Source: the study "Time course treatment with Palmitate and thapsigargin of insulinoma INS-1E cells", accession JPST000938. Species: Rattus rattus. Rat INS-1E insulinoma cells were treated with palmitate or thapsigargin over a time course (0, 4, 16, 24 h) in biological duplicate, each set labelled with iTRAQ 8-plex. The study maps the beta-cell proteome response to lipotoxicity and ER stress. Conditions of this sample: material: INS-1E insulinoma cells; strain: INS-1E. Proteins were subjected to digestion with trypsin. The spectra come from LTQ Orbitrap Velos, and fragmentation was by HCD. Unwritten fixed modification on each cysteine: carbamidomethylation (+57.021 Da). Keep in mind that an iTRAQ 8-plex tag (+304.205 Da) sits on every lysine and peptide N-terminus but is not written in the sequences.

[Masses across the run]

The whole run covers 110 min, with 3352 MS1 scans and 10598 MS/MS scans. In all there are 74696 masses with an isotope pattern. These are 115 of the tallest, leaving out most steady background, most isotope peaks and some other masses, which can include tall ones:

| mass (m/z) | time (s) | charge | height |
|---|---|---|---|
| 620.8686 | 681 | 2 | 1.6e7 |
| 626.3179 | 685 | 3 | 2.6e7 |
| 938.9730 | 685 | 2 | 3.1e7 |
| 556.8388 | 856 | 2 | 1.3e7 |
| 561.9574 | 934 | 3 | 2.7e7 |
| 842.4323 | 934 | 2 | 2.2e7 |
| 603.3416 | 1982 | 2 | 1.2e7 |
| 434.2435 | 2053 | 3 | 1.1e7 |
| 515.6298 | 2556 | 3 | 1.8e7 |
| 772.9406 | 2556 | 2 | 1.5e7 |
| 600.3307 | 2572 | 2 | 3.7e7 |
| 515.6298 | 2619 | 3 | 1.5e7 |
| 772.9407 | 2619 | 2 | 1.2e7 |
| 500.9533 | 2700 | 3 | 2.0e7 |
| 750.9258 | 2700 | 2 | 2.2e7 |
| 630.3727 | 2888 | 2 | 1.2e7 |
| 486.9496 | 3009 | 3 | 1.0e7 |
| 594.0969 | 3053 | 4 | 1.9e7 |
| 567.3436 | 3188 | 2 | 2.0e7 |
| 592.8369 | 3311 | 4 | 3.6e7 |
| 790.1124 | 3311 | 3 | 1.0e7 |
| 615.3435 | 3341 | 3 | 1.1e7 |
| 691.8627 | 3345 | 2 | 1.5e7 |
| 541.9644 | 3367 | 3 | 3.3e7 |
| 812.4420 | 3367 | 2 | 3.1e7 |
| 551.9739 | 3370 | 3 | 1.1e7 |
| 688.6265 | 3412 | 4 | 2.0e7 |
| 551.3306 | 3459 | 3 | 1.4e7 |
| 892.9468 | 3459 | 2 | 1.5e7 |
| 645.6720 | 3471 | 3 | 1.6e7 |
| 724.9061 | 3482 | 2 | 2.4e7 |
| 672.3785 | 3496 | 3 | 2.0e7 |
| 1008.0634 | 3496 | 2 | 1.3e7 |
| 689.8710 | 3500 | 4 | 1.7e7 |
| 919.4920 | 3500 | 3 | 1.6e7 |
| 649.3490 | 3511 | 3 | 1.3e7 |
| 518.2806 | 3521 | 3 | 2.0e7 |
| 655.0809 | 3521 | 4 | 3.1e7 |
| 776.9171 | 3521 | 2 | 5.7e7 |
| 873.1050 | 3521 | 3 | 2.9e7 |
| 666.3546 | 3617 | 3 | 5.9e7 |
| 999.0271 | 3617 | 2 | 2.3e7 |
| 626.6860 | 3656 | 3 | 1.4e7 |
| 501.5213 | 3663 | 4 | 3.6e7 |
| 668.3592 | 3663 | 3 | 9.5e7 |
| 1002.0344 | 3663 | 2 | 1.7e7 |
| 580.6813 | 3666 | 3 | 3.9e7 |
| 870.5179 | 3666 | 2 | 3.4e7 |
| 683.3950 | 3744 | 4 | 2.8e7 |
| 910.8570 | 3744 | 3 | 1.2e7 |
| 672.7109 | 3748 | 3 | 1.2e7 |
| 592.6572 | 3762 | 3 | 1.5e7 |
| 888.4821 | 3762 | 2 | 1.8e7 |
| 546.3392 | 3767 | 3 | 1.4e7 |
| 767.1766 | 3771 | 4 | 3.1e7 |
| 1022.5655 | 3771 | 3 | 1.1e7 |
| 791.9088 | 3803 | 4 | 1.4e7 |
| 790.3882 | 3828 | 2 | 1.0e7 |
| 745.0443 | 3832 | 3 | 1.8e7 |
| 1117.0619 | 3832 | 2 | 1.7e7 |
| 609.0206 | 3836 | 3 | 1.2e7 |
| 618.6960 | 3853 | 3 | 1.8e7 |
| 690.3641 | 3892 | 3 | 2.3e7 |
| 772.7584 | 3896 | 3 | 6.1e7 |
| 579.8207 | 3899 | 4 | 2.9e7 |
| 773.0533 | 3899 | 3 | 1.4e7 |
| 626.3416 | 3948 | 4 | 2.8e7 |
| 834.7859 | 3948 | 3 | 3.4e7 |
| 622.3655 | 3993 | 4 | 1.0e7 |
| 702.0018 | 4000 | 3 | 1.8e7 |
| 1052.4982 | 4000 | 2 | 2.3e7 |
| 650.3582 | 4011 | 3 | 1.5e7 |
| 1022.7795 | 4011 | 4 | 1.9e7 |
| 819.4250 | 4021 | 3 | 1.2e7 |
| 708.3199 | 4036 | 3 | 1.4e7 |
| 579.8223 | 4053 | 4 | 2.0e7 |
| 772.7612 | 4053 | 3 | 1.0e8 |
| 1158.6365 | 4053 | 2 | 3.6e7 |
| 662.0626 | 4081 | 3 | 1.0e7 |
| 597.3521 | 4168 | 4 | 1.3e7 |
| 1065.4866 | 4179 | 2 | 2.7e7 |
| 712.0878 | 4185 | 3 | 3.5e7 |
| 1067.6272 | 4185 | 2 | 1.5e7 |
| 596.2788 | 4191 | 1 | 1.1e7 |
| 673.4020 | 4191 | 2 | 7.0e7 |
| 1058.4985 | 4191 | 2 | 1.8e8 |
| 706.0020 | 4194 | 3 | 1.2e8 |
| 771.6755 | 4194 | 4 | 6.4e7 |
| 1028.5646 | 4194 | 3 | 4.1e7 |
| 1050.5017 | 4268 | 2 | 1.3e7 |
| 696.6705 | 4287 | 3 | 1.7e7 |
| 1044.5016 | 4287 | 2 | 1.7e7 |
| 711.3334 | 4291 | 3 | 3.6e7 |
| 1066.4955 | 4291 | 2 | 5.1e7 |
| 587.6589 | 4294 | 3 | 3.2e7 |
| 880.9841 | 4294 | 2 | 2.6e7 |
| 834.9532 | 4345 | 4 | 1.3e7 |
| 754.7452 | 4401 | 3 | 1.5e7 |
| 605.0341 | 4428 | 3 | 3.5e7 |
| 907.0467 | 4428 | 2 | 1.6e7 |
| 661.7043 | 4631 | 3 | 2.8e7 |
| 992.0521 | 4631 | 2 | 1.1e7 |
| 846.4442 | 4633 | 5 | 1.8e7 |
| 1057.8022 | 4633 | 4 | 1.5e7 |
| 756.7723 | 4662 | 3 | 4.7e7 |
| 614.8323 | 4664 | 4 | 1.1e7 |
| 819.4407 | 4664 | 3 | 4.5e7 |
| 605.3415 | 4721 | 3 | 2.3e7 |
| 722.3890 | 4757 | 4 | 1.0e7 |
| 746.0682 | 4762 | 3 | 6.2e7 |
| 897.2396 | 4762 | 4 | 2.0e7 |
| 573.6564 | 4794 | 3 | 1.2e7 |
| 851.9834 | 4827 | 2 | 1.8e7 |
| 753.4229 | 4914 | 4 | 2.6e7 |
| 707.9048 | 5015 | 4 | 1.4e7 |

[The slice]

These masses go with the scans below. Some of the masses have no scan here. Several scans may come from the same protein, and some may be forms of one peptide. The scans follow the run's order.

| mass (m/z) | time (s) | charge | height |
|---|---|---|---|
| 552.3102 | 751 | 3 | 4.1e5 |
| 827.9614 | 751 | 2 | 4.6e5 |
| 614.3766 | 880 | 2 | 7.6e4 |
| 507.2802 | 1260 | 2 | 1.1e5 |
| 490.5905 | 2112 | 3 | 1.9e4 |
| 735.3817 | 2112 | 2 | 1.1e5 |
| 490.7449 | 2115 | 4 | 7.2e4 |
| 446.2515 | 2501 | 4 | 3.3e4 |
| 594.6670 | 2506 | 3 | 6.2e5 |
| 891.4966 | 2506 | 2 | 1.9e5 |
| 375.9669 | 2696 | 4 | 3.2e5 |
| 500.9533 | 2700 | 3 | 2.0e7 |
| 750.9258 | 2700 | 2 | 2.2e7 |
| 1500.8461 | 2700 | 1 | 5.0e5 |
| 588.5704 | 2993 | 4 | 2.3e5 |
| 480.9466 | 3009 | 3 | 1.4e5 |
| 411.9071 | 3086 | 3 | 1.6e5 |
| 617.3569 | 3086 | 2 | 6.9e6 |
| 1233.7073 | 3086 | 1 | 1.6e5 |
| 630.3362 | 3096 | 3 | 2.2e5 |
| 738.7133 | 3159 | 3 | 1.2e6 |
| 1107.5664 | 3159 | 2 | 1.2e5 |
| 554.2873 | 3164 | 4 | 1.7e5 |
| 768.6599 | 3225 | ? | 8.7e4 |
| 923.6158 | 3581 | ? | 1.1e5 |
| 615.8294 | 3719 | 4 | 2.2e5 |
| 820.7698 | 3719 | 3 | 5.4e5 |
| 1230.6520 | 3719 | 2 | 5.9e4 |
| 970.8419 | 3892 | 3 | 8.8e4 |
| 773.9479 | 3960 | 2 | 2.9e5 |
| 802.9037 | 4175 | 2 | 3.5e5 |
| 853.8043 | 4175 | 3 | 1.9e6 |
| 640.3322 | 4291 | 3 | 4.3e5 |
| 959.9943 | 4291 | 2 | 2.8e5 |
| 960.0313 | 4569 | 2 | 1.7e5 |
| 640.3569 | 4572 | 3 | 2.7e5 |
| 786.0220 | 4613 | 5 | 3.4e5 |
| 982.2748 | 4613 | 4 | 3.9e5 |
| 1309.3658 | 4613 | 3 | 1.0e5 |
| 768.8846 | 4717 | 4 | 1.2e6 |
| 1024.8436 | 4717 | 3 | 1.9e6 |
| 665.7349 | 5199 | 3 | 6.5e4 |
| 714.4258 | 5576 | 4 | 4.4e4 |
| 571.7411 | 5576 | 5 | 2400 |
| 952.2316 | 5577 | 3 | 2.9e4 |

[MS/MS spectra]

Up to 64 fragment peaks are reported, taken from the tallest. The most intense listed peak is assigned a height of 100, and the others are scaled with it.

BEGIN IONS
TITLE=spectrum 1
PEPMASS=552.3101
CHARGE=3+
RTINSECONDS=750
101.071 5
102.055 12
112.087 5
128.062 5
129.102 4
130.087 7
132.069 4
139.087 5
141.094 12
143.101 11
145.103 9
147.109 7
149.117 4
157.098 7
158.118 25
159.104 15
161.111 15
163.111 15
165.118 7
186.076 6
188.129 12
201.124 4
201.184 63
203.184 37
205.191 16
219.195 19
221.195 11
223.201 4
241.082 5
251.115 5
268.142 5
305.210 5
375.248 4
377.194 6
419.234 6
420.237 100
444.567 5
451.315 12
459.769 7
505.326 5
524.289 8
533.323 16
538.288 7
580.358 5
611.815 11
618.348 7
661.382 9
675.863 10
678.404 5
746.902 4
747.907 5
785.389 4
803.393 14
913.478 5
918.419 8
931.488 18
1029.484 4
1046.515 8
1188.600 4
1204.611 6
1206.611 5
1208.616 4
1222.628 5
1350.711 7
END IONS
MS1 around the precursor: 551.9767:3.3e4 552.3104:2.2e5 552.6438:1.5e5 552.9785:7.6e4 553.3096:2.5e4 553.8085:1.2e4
Call: DIQREEEK
Confidence: 99%
Next best: -
Protein: Charged multivesicular body protein 3 (Chmp3, Q8CGS4, Rattus norvegicus)
Assigned peaks:
ion	m/z
y1	451.315
y2	580.358
y7 2+	618.348
b1	420.237
b2	533.323
b3	661.382
b6 2+	538.288
b7	1204.611
a2	505.326
imm Q	101.071
imm E	102.055
imm R-NH3	112.087
intact tag	305.210

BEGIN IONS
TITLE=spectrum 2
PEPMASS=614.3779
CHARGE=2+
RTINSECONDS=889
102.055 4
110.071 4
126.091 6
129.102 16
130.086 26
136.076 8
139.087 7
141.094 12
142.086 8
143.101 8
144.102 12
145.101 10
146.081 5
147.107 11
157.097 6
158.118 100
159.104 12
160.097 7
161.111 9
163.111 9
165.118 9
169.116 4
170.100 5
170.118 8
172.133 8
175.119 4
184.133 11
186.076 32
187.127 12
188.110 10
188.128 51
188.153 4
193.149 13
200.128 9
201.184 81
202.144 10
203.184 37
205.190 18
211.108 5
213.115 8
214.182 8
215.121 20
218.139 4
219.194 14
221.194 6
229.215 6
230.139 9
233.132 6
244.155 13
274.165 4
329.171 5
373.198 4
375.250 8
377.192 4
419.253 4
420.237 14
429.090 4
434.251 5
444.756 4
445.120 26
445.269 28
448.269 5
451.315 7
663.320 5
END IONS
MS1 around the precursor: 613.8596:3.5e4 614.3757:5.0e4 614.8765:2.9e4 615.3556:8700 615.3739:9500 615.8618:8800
Call: no peptide assigned

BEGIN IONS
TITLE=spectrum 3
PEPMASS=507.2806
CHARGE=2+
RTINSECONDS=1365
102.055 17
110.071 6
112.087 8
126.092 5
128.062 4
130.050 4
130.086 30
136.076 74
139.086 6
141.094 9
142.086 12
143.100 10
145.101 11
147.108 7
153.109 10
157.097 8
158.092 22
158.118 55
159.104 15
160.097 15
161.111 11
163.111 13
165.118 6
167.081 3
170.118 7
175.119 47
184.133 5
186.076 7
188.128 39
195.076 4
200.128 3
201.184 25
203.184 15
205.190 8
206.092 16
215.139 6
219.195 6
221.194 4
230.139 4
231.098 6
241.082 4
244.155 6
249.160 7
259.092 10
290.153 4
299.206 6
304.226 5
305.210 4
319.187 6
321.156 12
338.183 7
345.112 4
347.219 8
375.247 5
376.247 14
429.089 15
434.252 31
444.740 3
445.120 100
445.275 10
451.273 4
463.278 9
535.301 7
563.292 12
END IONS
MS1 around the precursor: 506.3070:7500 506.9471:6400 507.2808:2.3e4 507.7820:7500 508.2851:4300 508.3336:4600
Call: no peptide assigned

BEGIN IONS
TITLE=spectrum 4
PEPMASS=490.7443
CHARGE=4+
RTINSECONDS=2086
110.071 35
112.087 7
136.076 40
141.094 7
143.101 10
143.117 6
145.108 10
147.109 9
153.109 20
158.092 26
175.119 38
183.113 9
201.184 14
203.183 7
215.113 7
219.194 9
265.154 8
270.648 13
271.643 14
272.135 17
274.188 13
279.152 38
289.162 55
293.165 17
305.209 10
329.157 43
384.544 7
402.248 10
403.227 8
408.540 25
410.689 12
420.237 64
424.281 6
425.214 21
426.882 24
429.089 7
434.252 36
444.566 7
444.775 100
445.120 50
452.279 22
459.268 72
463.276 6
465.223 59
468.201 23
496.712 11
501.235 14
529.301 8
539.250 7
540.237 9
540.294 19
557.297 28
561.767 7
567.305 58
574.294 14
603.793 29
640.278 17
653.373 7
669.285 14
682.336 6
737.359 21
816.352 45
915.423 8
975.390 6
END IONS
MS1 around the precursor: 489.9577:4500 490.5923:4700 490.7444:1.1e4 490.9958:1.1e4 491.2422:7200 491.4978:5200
Call: FDDRGRGDYDGIGGR
Confidence: 99%
Next best: -
Protein: RNA helicase (Ddx3x, D4ADE8, Rattus norvegicus)
Assigned peaks:
ion	m/z
y1	175.119
y3	289.162
y4	402.248
y5	459.268
y6	574.294
y7	737.359
y11 2+	561.767
y12 3+	426.882
y13 3+	465.223
b1	452.279
b2	567.305
b3	682.336
b8 3+	408.540
b10 3+	501.235
y1-NH3	158.092
y2-NH3	215.113
y3-NH3	272.135
b8-NH3 2+	603.793
a1	424.281
internal-DRG	329.157
imm R-NH3	112.087
imm Y	136.076
intact tag	305.209

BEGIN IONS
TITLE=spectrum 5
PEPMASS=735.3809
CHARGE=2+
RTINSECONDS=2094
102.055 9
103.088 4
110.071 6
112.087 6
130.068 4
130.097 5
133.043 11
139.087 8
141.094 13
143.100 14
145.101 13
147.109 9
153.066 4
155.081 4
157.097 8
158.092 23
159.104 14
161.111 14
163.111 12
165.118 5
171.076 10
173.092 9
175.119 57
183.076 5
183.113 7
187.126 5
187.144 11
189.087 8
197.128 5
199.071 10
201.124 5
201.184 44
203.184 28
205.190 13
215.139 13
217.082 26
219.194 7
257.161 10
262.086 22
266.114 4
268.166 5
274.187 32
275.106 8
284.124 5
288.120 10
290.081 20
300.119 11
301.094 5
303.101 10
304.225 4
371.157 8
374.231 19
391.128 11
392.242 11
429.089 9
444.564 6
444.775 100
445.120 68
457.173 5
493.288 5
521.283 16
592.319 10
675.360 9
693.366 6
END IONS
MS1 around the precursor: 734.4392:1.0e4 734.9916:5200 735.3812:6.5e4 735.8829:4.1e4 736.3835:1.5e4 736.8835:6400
Call: SEATLTCEVR
Confidence: 99%
Next best: -
Protein: Nectin cell adhesion molecule 2 (Nectin2, Q5FVC5, Rattus norvegicus)
Assigned peaks:
ion	m/z
y1	175.119
y2	274.187
b1	392.242
b2	521.283
b3	592.319
b4	693.366
y1-NH3	158.092
y2-NH3	257.161
b4-H2O	675.360
a2	493.288
internal-TCE	391.128
imm E	102.055
imm R-NH3	112.087
imm C(cam)	133.043

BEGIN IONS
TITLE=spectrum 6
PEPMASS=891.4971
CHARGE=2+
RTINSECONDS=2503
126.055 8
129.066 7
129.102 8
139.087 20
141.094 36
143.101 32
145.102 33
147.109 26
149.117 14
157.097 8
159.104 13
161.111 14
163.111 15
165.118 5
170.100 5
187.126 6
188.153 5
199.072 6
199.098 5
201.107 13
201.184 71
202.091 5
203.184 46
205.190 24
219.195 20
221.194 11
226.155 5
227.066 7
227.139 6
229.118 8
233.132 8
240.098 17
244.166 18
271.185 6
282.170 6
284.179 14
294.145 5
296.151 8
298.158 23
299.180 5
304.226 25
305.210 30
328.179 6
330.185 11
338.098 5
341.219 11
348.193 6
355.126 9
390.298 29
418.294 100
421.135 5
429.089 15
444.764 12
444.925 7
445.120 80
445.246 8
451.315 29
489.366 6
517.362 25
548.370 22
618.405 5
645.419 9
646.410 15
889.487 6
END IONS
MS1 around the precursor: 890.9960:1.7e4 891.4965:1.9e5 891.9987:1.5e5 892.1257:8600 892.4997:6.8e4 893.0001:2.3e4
Call: IVEQDTM(+15.99)PPK
Confidence: 99%
Next best: -
Protein: RNA helicase (Ddx3x, D4ADE8, Rattus norvegicus)
Assigned peaks:
ion	m/z
y1	451.315
y2	548.370
y3	645.419
b1	418.294
b2	517.362
b3	646.410
b5	889.487
a1	390.298
a2	489.366
a3	618.405
intact tag	305.210

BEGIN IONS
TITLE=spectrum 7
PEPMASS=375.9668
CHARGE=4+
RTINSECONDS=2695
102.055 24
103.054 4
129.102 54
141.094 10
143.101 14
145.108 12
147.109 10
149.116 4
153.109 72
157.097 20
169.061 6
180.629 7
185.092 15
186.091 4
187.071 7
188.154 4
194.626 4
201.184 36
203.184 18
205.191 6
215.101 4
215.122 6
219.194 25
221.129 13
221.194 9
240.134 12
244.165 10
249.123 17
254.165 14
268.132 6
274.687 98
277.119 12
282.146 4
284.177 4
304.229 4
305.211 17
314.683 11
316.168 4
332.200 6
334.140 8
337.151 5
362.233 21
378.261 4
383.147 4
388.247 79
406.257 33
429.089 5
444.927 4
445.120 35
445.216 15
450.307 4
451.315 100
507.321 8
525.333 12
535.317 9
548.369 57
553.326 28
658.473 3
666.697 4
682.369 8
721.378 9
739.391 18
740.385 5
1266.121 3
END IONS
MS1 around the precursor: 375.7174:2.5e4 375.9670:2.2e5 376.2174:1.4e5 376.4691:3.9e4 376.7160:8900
Call: TFEGVDPK
Confidence: 99%
Next best: -
Protein: Rab GDP dissociation inhibitor beta (Gdi2, P50399, Rattus norvegicus)
Assigned peaks:
ion	m/z
y1	451.315
y2	548.369
y2 2+	274.687
y3 2+	332.200
b1	406.257
b2	553.326
b3	682.369
b4	739.391
b2-H2O	535.317
b4-H2O	721.378
a1	378.261
a2	525.333
internal-FEG	334.140
imm E	102.055
intact tag	305.211
b4 isotope	740.385

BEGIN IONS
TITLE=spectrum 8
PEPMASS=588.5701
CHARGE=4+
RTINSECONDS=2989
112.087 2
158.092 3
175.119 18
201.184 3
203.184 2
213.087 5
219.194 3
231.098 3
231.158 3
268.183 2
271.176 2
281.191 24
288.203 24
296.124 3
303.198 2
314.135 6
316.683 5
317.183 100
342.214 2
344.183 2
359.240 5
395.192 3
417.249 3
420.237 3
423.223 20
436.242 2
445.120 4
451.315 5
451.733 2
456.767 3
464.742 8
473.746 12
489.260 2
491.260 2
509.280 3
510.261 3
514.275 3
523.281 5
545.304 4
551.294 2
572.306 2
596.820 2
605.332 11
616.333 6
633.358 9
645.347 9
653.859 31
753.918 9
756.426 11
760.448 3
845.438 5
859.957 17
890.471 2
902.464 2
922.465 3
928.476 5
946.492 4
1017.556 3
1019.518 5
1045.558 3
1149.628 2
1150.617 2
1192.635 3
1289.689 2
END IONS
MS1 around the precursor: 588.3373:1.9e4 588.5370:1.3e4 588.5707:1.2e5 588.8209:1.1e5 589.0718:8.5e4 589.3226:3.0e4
Call: RGDPDTVPPAERPLEELR
Confidence: 99%
Next best: -
Protein: Reticulon-2 (Rtn2, Q6WN19, Rattus norvegicus)
Assigned peaks:
ion	m/z
y1	175.119
y2	288.203
y3	417.249
y6	756.426
y7 2+	456.767
y10 2+	605.332
y11 2+	653.859
y11 3+	436.242
y13 2+	753.918
y15 2+	859.957
b1 2+	231.158
b3	633.358
b3 2+	317.183
b5	845.438
b5 2+	423.223
b6	946.492
b6 2+	473.746
b7	1045.558
b7 2+	523.281
y1-NH3	158.092
y2-NH3	271.176
y10-NH3	1192.635
y10-NH3 2+	596.820
y11-NH3	1289.689
y11-NH3 2+	645.347
b3-NH3	616.333
b6-H2O	928.476
b6-H2O 2+	464.742
b7-H2O 2+	514.275
a7	1017.556
internal-DP	213.087
internal-PDT-H2O	296.124
internal-PDT	314.135
internal-PPAE	395.192
internal-PDTVP	510.261
internal-PPAER	551.294
imm R-NH3	112.087

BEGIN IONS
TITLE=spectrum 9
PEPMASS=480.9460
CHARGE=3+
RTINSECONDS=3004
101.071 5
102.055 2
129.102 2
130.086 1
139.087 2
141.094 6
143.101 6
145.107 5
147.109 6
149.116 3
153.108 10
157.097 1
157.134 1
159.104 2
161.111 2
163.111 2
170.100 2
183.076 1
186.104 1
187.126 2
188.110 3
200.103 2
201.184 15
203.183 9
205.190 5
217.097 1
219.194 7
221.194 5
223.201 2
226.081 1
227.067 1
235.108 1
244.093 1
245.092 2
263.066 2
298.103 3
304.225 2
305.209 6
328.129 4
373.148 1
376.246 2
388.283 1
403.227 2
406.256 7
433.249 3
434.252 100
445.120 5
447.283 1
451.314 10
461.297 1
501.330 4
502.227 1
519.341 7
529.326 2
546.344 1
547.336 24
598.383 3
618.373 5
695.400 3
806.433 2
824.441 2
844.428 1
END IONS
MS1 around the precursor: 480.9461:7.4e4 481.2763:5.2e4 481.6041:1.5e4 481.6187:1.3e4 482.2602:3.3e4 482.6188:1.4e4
Call: QNTTGSPK
Confidence: 70%
Next best: -
Protein: Partitioning defective 3 homolog (Pard3, Q9Z340, Rattus norvegicus), if the peptide is right
Assigned peaks:
ion	m/z
y1	451.314
b5	806.433
y3-NH3	618.373
imm Q	101.071
intact tag	305.209

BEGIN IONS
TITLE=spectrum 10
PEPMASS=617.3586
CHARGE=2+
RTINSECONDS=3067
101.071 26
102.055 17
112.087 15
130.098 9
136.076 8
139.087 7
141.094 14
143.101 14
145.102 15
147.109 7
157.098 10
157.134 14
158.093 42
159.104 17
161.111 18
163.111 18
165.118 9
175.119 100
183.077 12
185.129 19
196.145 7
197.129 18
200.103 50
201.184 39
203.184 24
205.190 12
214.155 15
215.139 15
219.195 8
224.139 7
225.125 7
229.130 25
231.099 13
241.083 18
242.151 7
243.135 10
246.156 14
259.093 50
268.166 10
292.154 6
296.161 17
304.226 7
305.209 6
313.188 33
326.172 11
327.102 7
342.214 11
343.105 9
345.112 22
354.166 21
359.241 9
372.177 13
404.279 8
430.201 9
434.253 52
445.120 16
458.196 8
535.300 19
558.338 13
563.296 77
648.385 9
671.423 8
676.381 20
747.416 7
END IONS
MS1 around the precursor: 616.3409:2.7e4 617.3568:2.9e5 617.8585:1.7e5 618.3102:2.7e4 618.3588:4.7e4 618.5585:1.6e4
Call: EEIAQLAR
Confidence: 99%
Next best: -
Protein: Sigma non-opioid intracellular receptor 1 (Sigmar1, Q9R0C9, Rattus norvegicus)
Assigned peaks:
ion	m/z
y1	175.119
y2	246.156
y3	359.241
y5	558.338
y6	671.423
b1	434.253
b2	563.296
b3	676.381
b4	747.416
y1-NH3	158.093
y2-NH3	229.130
y3-NH3	342.214
a2	535.300
a3	648.385
internal-IAQ	313.188
imm Q	101.071
imm E	102.055
imm R-NH3	112.087
intact tag	305.209

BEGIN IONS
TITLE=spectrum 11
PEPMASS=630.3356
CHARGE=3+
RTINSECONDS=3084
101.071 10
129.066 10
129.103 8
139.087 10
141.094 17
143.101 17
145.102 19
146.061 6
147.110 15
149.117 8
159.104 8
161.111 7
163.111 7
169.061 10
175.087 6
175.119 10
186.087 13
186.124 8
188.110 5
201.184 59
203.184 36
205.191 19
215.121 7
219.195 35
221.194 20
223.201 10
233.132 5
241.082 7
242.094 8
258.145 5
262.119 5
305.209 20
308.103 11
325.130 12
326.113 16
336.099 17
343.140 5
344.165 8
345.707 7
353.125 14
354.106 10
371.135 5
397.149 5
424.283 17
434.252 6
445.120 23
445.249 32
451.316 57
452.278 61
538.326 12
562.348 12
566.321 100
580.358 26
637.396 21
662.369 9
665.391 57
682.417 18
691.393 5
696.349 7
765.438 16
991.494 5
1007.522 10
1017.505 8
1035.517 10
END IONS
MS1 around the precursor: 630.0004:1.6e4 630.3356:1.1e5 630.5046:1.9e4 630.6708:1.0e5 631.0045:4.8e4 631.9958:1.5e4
Call: no confident match

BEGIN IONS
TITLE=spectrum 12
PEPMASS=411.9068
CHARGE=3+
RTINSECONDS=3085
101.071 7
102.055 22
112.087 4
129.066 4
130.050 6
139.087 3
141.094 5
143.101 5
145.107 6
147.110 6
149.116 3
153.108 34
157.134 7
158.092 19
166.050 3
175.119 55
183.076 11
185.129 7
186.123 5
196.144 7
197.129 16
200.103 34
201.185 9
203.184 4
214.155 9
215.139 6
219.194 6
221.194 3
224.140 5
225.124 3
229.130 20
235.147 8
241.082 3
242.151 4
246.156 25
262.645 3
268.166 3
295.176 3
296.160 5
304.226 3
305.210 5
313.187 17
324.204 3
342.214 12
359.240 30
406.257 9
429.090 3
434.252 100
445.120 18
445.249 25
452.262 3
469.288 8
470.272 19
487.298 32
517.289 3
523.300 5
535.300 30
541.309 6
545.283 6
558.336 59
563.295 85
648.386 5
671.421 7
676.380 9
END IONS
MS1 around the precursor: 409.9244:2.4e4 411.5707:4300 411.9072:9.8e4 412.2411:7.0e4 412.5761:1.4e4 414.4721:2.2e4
The same neutral mass as scan 10, in a different charge state and at about the same time. Recurring here: that scan's b1, b2, b3, y1, y2, y3, y5 and y6.
Call: EEIAQLAR
Confidence: 99%
Next best: -
Protein: Sigma non-opioid intracellular receptor 1 (Sigmar1, Q9R0C9, Rattus norvegicus)
Assigned peaks:
ion	m/z
y1	175.119
y2	246.156
y3	359.240
y4	487.298
y5	558.336
y6	671.421
b1	434.252
b2	563.295
b3	676.380
y1-NH3	158.092
y2-NH3	229.130
y3-NH3	342.214
y4-H2O	469.288
y4-NH3	470.272
y5-NH3	541.309
b2-H2O	545.283
a1	406.257
a2	535.300
a3	648.386
internal-IA-CO	157.134
internal-IA	185.129
internal-AQ	200.103
internal-QL-CO	214.155
internal-QL	242.151
internal-IAQ	313.187
imm Q	101.071
imm E	102.055
imm R-NH3	112.087
intact tag	305.210

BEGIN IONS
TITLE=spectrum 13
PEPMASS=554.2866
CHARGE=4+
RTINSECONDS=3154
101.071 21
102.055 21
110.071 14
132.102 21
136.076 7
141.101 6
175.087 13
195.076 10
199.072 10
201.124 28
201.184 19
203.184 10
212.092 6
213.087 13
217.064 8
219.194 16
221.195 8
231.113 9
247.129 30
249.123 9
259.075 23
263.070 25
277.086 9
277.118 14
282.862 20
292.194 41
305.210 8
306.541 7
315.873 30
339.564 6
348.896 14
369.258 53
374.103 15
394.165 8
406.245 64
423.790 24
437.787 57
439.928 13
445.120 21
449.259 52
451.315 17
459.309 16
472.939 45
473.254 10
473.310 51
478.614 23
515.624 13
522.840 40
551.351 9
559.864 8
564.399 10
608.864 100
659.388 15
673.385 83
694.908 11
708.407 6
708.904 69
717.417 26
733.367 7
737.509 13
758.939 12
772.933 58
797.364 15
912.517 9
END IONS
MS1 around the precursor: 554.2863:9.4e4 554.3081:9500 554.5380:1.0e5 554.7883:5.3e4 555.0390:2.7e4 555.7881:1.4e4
Call: KHAVGDEAQFEM(+15.99)DI
Confidence: 99%
Next best: -
Protein: Eukaryotic translation initiation factor 4E binding protein 2 (Eif4ebp2, A0A0G2K113, Rattus norvegicus)
Assigned peaks:
ion	m/z
y1	132.102
y2	247.129
y3	394.165
b1	737.509
b1 2+	369.258
b2 2+	437.787
b2 3+	292.194
b3 2+	473.310
b3 3+	315.873
b4 2+	522.840
b4 3+	348.896
b5 2+	551.351
b6 2+	608.864
b6 3+	406.245
b7 2+	673.385
b7 3+	449.259
b8 2+	708.904
b8 3+	472.939
b9 2+	772.933
b9 3+	515.624
internal-FE-CO	249.123
internal-EM(+15.99)-H2O	259.075
internal-M(+15.99)D	263.070
internal-EM(+15.99)	277.086
internal-FE	277.118
imm Q	101.071
imm E	102.055
imm H	110.071
intact tag	305.210

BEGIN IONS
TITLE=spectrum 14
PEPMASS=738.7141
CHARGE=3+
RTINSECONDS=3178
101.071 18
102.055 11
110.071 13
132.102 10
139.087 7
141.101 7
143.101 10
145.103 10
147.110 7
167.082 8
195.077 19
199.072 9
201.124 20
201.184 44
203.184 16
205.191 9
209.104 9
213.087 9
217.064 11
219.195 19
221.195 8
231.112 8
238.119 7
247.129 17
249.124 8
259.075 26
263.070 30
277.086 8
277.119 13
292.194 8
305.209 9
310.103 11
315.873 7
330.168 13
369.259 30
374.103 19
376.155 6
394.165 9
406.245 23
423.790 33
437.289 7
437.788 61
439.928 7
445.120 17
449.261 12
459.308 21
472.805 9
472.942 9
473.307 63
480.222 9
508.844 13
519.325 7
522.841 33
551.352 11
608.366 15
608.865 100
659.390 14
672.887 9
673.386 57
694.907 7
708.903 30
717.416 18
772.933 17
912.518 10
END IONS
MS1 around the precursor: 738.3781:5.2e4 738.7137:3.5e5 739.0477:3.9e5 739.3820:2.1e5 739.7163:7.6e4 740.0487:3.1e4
The same neutral mass as scan 13, at another charge and at about the same time. Shared peaks include scan 13's b5 2+, b6 2+, b7 2+, b8 2+, b9 2+, y1, y2 and y3.
Call: KHAVGDEAQFEM(+15.99)DI
Confidence: 99%
Next best: -
Protein: Eukaryotic translation initiation factor 4E binding protein 2 (Eif4ebp2, A0A0G2K113, Rattus norvegicus)
Assigned peaks:
ion	m/z
y1	132.102
y2	247.129
y3	394.165
b1 2+	369.259
b2 2+	437.788
b3 2+	473.307
b4 2+	522.841
b5 2+	551.352
b6 2+	608.865
b7 2+	673.386
b8 2+	708.903
b9 2+	772.933
y3-CH4SO	330.168
y3-H2O	376.155
internal-HA	209.104
internal-FE-CO	249.124
internal-EM(+15.99)-H2O	259.075
internal-M(+15.99)D	263.070
internal-EM(+15.99)	277.086
internal-FE	277.119
imm Q	101.071
imm E	102.055
imm H	110.071
intact tag	305.209

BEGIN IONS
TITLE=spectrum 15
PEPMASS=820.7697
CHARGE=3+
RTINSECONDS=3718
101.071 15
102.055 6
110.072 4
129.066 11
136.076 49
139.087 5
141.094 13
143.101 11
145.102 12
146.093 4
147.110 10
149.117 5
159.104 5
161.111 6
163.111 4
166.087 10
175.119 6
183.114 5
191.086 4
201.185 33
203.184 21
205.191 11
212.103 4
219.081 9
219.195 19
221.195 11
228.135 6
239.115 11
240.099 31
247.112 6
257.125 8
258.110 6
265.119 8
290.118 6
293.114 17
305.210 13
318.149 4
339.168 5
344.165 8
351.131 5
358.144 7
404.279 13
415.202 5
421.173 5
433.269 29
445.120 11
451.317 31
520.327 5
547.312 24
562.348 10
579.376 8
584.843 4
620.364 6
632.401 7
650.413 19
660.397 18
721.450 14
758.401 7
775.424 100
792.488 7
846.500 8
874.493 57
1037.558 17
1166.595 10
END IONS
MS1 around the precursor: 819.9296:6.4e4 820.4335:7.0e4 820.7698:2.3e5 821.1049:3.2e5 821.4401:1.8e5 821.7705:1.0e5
Call: QNLDVYEQQVM(+15.99)AAAQK
Confidence: 99%
Next best: -
Protein: Biotinidase (Btd, Q5FVF9, Rattus norvegicus)
Assigned peaks:
ion	m/z
y1	451.317
y2	579.376
y3	650.413
y4	721.450
y5	792.488
b1	433.269
b2	547.312
b3	660.397
b4	775.424
b5	874.493
b6	1037.558
b7	1166.595
y2-NH3	562.348
b4-NH3	758.401
a3	632.401
a5	846.500
internal-M(+15.99)A-CO	191.086
internal-M(+15.99)A	219.081
internal-NL	228.135
internal-EQ-H2O	240.099
internal-VM(+15.99)	247.112
internal-QQ	257.125
internal-EQ	258.110
internal-YE-CO	265.119
internal-M(+15.99)AA	290.118
internal-YE	293.114
internal-VM(+15.99)A	318.149
internal-YEQ	421.173
imm Q	101.071
imm E	102.055
imm Y	136.076
intact tag	305.210

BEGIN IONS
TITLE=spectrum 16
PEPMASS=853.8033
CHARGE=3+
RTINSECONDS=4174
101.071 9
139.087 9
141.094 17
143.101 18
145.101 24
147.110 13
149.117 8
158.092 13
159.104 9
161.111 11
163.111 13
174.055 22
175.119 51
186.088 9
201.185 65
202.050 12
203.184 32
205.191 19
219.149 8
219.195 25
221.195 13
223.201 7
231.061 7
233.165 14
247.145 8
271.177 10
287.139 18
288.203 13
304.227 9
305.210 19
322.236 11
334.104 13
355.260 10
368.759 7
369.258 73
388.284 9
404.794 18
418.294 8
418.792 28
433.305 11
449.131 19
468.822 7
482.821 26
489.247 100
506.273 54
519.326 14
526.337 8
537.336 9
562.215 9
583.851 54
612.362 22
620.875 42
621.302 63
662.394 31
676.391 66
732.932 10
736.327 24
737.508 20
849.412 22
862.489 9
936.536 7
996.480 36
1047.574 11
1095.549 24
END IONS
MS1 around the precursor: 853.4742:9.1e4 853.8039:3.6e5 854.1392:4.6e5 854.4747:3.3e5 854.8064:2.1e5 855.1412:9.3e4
Call: KVQSDGQIVFIDDW(+31.99)IR
Confidence: 90%
Next best: -
Protein: ATP-dependent RNA helicase A (Dhx9, A0A8I6ABZ7, Rattus norvegicus)
Assigned peaks:
ion	m/z
y1	175.119
y2	288.203
y3	506.273
y4	621.302
y5	736.327
y6	849.412
y7	996.480
y8	1095.549
b1	737.508
b1 2+	369.258
b2 2+	418.792
b3 2+	482.821
b4 2+	526.337
b5 2+	583.851
b6 2+	612.362
b7 2+	676.391
b8 2+	732.932
y1-NH3	158.092
y2-NH3	271.177
y3-NH3	489.247
internal-GQ	186.088
internal-VF-CO	219.149
internal-DD	231.061
internal-VF	247.145
internal-DW(+31.99)	334.104
internal-DDW(+31.99)	449.131
internal-IDDW(+31.99)	562.215
imm Q	101.071
intact tag	305.210

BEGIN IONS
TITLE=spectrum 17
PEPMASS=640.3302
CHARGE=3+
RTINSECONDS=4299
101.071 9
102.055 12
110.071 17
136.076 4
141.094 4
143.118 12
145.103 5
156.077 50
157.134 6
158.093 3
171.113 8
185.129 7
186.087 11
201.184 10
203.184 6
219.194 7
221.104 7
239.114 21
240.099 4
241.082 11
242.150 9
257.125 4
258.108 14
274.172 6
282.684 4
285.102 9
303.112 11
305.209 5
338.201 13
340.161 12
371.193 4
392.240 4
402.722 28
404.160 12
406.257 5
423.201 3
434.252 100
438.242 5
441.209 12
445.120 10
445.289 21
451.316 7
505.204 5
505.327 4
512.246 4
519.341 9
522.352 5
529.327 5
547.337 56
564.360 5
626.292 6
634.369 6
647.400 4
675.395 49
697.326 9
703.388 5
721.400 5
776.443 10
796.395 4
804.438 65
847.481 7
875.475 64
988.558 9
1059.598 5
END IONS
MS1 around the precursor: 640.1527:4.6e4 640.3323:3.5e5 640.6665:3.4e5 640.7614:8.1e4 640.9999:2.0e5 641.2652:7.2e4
Call: EIQEAIAVANATTM(+15.99)H
Confidence: 99%
Next best: -
Protein: Glutamine-rich 1 (Qrich1, A0A8I6AW46, Rattus norvegicus)
Assigned peaks:
ion	m/z
y1	156.077
y2	303.112
y3	404.160
y4	505.204
b1	434.252
b2	547.337
b3	675.395
b4	804.438
b5	875.475
b6	988.558
b7	1059.598
y2-CH4SO	239.114
y2-H2O	285.102
y3-CH4SO	340.161
y4-CH4SO	441.209
y5-CH4SO	512.246
y6-CH4SO	626.292
y7-CH4SO	697.326
y8-CH4SO	796.395
b2-H2O	529.327
a1	406.257
a2	519.341
a3	647.400
a4	776.443
a5	847.481
internal-AV-CO	143.118
internal-AI-CO	157.134
internal-AN-CO	158.093
internal-AV	171.113
internal-AI	185.129
internal-AN	186.087
internal-QE-H2O	240.099
internal-IQ	242.150
internal-ANA	257.125
internal-QE	258.108
internal-IQE	371.193
imm Q	101.071
imm E	102.055
imm H	110.071
intact tag	305.209

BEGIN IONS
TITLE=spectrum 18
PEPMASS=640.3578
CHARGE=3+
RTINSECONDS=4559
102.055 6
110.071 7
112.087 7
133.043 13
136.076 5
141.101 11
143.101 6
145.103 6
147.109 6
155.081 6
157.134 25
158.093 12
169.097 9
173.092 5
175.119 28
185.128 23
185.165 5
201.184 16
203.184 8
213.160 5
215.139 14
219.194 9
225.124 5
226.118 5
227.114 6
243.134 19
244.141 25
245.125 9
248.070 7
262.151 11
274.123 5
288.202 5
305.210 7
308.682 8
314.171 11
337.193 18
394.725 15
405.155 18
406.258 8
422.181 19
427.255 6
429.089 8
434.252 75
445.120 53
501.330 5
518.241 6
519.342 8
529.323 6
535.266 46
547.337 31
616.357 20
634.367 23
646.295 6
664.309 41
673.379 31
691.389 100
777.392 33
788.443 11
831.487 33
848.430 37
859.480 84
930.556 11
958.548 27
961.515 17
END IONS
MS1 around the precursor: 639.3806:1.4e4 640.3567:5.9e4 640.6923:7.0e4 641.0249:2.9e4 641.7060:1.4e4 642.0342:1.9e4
Call: ELSGPAVLAIELCSR
Confidence: 99%
Next best: -
Protein: DNA polymerase delta catalytic subunit (Pold1, O54747, Rattus norvegicus)
Assigned peaks:
ion	m/z
y1	175.119
y2	262.151
y3	422.181
y4	535.266
y5	664.309
y6	777.392
y7	848.430
y8	961.515
b1	434.252
b2	547.337
b3	634.367
b4	691.389
b5	788.443
b6	859.480
b7	958.548
y1-NH3	158.093
y2-H2O	244.141
y2-NH3	245.125
y3-NH3	405.155
y4-NH3	518.241
y5-H2O	646.295
b2-H2O	529.323
b3-H2O	616.357
b4-H2O	673.379
a1	406.258
a2	519.342
a6	831.487
a7	930.556
internal-PA-CO	141.101
internal-GP	155.081
internal-LA-CO	157.134
internal-PA	169.097
internal-LA	185.128
internal-VL-CO	185.165
internal-VL	213.160
internal-IE-CO	215.139
internal-IE-H2O	225.124
internal-GPA	226.118
internal-IE	243.134
internal-CS	248.070
internal-LC	274.123
internal-AIE	314.171
internal-LAIE	427.255
imm E	102.055
imm R-NH3	112.087
imm C(cam)	133.043
intact tag	305.210

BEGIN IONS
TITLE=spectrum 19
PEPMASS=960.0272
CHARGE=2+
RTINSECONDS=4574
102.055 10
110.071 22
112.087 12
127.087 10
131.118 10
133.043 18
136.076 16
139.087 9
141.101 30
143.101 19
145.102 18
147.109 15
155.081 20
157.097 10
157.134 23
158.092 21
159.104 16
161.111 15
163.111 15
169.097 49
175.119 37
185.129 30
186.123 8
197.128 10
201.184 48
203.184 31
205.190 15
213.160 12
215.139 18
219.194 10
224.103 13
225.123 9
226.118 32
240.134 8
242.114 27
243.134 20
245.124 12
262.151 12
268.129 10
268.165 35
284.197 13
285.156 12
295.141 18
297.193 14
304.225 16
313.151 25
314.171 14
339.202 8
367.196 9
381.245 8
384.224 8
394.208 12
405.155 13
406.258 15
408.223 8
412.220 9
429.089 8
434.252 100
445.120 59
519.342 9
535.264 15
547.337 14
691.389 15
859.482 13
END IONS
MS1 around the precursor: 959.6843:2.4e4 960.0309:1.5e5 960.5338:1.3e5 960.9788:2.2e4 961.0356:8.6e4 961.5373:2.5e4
Same neutral mass as scan 18, at another charge and at about the same time. Shared peaks include scan 18's b1, b2, b4, b6, y1, y2 and y4.
Call: ELSGPAVLAIELCSR
Confidence: 99%
Next best: -
Protein: DNA polymerase delta catalytic subunit (Pold1, O54747, Rattus norvegicus)
Assigned peaks:
ion	m/z
y1	175.119
y2	262.151
y4	535.264
b1	434.252
b2	547.337
b4	691.389
b6	859.482
y1-NH3	158.092
y2-NH3	245.124
y3-NH3	405.155
a1	406.258
a2	519.342
internal-SGP-H2O	224.103
internal-GPA	226.118
internal-SGP	242.114
internal-PAV	268.165
internal-AVL	284.197
internal-SGPA	313.151
internal-AIE	314.171
internal-PAVL	381.245
imm E	102.055
imm R-NH3	112.087
imm C(cam)	133.043

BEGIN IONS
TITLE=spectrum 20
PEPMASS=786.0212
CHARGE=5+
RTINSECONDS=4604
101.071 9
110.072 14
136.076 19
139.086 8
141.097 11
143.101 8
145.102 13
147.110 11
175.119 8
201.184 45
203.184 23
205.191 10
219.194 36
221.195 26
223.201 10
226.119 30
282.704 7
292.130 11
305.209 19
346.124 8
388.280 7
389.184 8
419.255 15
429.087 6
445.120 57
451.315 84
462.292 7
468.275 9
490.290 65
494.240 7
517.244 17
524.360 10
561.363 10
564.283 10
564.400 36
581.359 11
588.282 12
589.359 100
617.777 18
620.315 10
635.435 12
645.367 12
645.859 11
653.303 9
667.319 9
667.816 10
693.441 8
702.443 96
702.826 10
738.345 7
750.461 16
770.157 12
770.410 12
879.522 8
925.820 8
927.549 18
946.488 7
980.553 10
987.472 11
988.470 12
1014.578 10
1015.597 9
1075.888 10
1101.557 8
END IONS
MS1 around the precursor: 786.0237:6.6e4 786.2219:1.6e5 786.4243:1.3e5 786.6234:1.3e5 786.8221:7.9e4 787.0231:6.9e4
Call: NAVIPQYQALFSM(+15.99)DKCELNVTEDALK
Confidence: 90%
Next best: -
Protein: ATP-dependent clpX-like chaperone, mitochondrial (Clpx, Q5U2U0, Rattus norvegicus)
Assigned peaks:
ion	m/z
y1	451.315
y2	564.400
y2 2+	282.704
y3	635.435
y4	750.461
y6	980.553
b1	419.255
b2	490.290
b3	589.359
b4	702.443
b6	927.549
y9-NH3 2+	645.367
a2	462.292
a3	561.363
internal-PQ	226.119
internal-QY	292.130
internal-TED	346.124
internal-PQY	389.184
internal-PQYQ	517.244
internal-PQYQA	588.282
imm Q	101.071
imm Y	136.076
intact tag	305.209
y9-NH3 2+ isotope	645.859

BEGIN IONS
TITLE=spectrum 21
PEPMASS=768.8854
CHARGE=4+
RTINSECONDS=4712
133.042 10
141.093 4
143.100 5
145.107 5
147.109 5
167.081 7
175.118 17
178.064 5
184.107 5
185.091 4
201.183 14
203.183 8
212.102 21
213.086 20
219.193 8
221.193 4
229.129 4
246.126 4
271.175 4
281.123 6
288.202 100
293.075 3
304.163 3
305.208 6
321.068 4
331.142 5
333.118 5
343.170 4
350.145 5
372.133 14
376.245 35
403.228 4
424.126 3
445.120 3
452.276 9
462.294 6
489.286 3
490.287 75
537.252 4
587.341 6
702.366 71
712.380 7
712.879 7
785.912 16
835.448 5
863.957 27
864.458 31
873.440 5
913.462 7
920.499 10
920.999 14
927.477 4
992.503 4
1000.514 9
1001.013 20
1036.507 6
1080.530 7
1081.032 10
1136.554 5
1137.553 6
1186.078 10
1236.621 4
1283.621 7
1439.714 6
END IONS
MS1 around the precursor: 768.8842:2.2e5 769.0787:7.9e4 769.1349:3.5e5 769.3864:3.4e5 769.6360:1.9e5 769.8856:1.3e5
Call: ANPDPNCCLGVFGLSLYTTERDLR
Confidence: 99%
Next best: -
Protein: Transformer-2 protein homolog beta (Tra2b, P62997, Rattus norvegicus)
Assigned peaks:
ion	m/z
y1	175.118
y2	288.202
y3	403.228
y12 2+	712.380
y13 2+	785.912
y14 2+	835.448
y15 2+	863.957
y16 2+	920.499
y17 2+	1000.514
y18 2+	1080.530
y19 2+	1137.553
y20 2+	1186.078
b1	376.245
b2	490.287
b3	587.341
b4	702.366
b6	913.462
y2-NH3	271.175
y7-NH3	873.440
y8-NH3	1036.507
y10-NH3	1236.621
a2	462.294
internal-NP-CO	184.107
internal-PD-CO	185.091
internal-NP	212.102
internal-PD	213.086
internal-CC-CO	293.075
internal-GVF	304.163
internal-CC	321.068
internal-CLG	331.142
internal-PNC	372.133
imm C(cam)	133.042
intact tag	305.208
y12 2+ isotope	712.879
y15 2+ isotope	864.458
y16 2+ isotope	920.999
y17 2+ isotope	1001.013
y18 2+ isotope	1081.032

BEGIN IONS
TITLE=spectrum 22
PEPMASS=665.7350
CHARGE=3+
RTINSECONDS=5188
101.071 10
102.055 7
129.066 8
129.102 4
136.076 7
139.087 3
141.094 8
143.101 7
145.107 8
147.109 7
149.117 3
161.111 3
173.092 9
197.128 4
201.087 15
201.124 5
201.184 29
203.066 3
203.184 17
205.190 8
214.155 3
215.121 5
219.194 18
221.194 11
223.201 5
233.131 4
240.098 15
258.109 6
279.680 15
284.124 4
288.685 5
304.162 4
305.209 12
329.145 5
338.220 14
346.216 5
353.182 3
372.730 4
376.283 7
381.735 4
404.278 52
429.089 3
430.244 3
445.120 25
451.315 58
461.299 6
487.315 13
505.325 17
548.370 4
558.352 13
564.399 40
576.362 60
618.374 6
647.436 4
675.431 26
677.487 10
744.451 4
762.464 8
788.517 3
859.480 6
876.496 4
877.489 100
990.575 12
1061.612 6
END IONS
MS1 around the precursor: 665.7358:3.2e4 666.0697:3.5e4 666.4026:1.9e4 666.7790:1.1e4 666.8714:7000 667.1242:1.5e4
Call: VTAVSDIAEQLLK
Confidence: 99%
Next best: -
Protein: Spectrin beta chain, non-erythrocytic 2 (Sptbn2, Q9QWN8, Rattus norvegicus)
Assigned peaks:
ion	m/z
y1	451.315
y2	564.399
y3	677.487
b1	404.278
b2	505.325
b3	576.362
b4	675.431
b5	762.464
b6	877.489
b7	990.575
b8	1061.612
y4-NH3	788.517
b2-H2O	487.315
b3-H2O	558.352
b5-H2O	744.451
b6-H2O	859.480
a1	376.283
a3	548.370
a4	647.436
internal-TA	173.092
internal-AE	201.087
internal-SD	203.066
internal-EQ-H2O	240.098
internal-EQ	258.109
internal-AEQ	329.145
imm Q	101.071
imm E	102.055
intact tag	305.209

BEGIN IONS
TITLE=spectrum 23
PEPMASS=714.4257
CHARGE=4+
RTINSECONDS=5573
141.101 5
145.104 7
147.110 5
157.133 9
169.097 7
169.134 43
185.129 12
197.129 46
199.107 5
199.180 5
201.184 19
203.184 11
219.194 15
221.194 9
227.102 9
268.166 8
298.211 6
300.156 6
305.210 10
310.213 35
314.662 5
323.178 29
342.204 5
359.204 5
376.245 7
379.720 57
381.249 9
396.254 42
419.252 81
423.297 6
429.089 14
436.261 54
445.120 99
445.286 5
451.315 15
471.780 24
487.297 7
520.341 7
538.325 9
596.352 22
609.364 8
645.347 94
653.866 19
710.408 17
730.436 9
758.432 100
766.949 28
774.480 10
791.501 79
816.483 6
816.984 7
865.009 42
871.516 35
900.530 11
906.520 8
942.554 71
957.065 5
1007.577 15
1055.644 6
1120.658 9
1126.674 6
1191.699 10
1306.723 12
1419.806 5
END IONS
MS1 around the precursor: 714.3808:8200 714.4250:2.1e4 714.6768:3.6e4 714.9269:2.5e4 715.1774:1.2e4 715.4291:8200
Call: NPEILAIAPVLLDALTDPSRK
Confidence: 99%
Next best: -
Protein: Stalled ribosome sensor GCN1 (Gcn1, F1LRI5, Rattus norvegicus)
Assigned peaks:
ion	m/z
y1	451.315
y4	791.501
y4 2+	396.254
y5	906.520
y6	1007.577
y7	1120.658
y8	1191.699
y8 2+	596.352
y9	1306.723
y9 2+	653.866
y10	1419.806
y10 2+	710.408
y11 2+	766.949
y12 2+	816.483
y13 2+	865.009
y14 2+	900.530
y15 2+	957.065
b1	419.252
b3	645.347
b4	758.432
b5	871.516
b6	942.554
b7	1055.644
b8	1126.674
y4-NH3	774.480
a4	730.436
internal-AP-CO	141.101
internal-LA-CO	157.133
internal-AP	169.097
internal-PV-CO	169.134
internal-LA	185.129
internal-PV	197.129
internal-PE-CO	199.107
internal-PE	227.102
internal-APV	268.166
internal-ILA	298.211
internal-LDA	300.156
internal-PVL	310.213
internal-LLD	342.204
internal-IAPV	381.249
internal-PVLL	423.297
internal-PVLLD	538.325
internal-PVLLDA	609.364
intact tag	305.210
y12 2+ isotope	816.984

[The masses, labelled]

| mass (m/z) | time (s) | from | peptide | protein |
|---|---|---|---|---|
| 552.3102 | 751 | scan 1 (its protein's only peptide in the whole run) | DIQREEEK | Chmp3 (rests on one peptide) |
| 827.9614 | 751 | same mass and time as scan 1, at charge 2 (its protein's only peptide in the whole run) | DIQREEEK | Chmp3 (rests on one peptide) |
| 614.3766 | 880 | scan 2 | no label | - |
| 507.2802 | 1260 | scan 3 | no label | - |
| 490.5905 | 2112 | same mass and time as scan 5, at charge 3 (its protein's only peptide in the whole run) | SEATLTCEVR | Nectin2 (rests on one peptide) |
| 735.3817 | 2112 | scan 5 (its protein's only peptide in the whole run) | SEATLTCEVR | Nectin2 (rests on one peptide) |
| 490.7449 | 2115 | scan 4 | FDDRGRGDYDGIGGR | Ddx3x |
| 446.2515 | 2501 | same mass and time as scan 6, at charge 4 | IVEQDTM(+15.99)PPK | Ddx3x |
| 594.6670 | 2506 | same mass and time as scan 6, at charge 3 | IVEQDTM(+15.99)PPK | Ddx3x |
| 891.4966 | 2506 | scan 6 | IVEQDTM(+15.99)PPK | Ddx3x |
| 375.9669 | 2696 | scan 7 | TFEGVDPK | Gdi2 |
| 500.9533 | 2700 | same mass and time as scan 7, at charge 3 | TFEGVDPK | Gdi2 |
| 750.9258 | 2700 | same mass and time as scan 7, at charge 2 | TFEGVDPK | Gdi2 |
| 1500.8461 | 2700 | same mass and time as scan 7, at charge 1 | TFEGVDPK | Gdi2 |
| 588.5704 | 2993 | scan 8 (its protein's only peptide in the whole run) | RGDPDTVPPAERPLEELR | Rtn2 (rests on one peptide) |
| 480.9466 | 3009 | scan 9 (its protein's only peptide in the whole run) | QNTTGSPK (uncertain) | Pard3, if the peptide is right (rests on one peptide) |
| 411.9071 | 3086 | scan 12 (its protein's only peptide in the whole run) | EEIAQLAR | Sigmar1 (rests on one peptide) |
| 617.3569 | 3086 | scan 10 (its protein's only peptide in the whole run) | EEIAQLAR | Sigmar1 (rests on one peptide) |
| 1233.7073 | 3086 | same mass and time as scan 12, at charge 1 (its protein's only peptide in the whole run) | EEIAQLAR | Sigmar1 (rests on one peptide) |
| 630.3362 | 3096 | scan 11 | no label | - |
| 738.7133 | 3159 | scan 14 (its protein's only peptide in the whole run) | KHAVGDEAQFEM(+15.99)DI | Eif4ebp2 (rests on one peptide) |
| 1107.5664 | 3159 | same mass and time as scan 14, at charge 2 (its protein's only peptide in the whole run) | KHAVGDEAQFEM(+15.99)DI | Eif4ebp2 (rests on one peptide) |
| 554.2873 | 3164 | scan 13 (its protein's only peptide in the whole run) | KHAVGDEAQFEM(+15.99)DI | Eif4ebp2 (rests on one peptide) |
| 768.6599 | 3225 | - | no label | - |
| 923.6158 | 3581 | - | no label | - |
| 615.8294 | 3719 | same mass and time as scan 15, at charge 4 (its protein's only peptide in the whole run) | QNLDVYEQQVM(+15.99)AAAQK | Btd (rests on one peptide) |
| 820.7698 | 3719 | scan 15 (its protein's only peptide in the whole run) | QNLDVYEQQVM(+15.99)AAAQK | Btd (rests on one peptide) |
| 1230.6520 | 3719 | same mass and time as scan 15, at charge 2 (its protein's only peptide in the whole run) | QNLDVYEQQVM(+15.99)AAAQK | Btd (rests on one peptide) |
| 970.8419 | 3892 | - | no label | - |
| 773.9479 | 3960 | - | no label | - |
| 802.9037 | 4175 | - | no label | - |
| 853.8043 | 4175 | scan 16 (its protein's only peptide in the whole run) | KVQSDGQIVFIDDW(+31.99)IR | Dhx9 (rests on one peptide) |
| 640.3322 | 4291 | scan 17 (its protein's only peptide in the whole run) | EIQEAIAVANATTM(+15.99)H | Qrich1 (rests on one peptide) |
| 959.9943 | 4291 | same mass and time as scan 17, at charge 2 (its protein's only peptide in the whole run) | EIQEAIAVANATTM(+15.99)H | Qrich1 (rests on one peptide) |
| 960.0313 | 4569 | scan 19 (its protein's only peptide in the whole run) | ELSGPAVLAIELCSR | Pold1 (rests on one peptide) |
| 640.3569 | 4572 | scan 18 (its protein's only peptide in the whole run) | ELSGPAVLAIELCSR | Pold1 (rests on one peptide) |
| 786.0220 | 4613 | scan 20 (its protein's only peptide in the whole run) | NAVIPQYQALFSM(+15.99)DKCELNVTEDALK | Clpx (rests on one peptide) |
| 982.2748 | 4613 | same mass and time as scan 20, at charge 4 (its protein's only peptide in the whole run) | NAVIPQYQALFSM(+15.99)DKCELNVTEDALK | Clpx (rests on one peptide) |
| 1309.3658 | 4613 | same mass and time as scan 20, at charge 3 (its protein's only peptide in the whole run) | NAVIPQYQALFSM(+15.99)DKCELNVTEDALK | Clpx (rests on one peptide) |
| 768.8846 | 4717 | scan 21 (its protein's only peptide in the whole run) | ANPDPNCCLGVFGLSLYTTERDLR | Tra2b (rests on one peptide) |
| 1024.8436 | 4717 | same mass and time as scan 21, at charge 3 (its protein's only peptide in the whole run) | ANPDPNCCLGVFGLSLYTTERDLR | Tra2b (rests on one peptide) |
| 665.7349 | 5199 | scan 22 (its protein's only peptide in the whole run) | VTAVSDIAEQLLK | Sptbn2 (rests on one peptide) |
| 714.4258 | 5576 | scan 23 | NPEILAIAPVLLDALTDPSRK | Gcn1 |
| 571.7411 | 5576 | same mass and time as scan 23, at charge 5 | NPEILAIAPVLLDALTDPSRK | Gcn1 |
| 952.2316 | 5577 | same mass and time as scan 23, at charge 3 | NPEILAIAPVLLDALTDPSRK | Gcn1 |

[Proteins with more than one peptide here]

- Scans 4 and 6: 2 peptides of RNA helicase (Ddx3x, D4ADE8, Rattus norvegicus). These scans cover residues 96-110 and 364-373 of its 662 residues.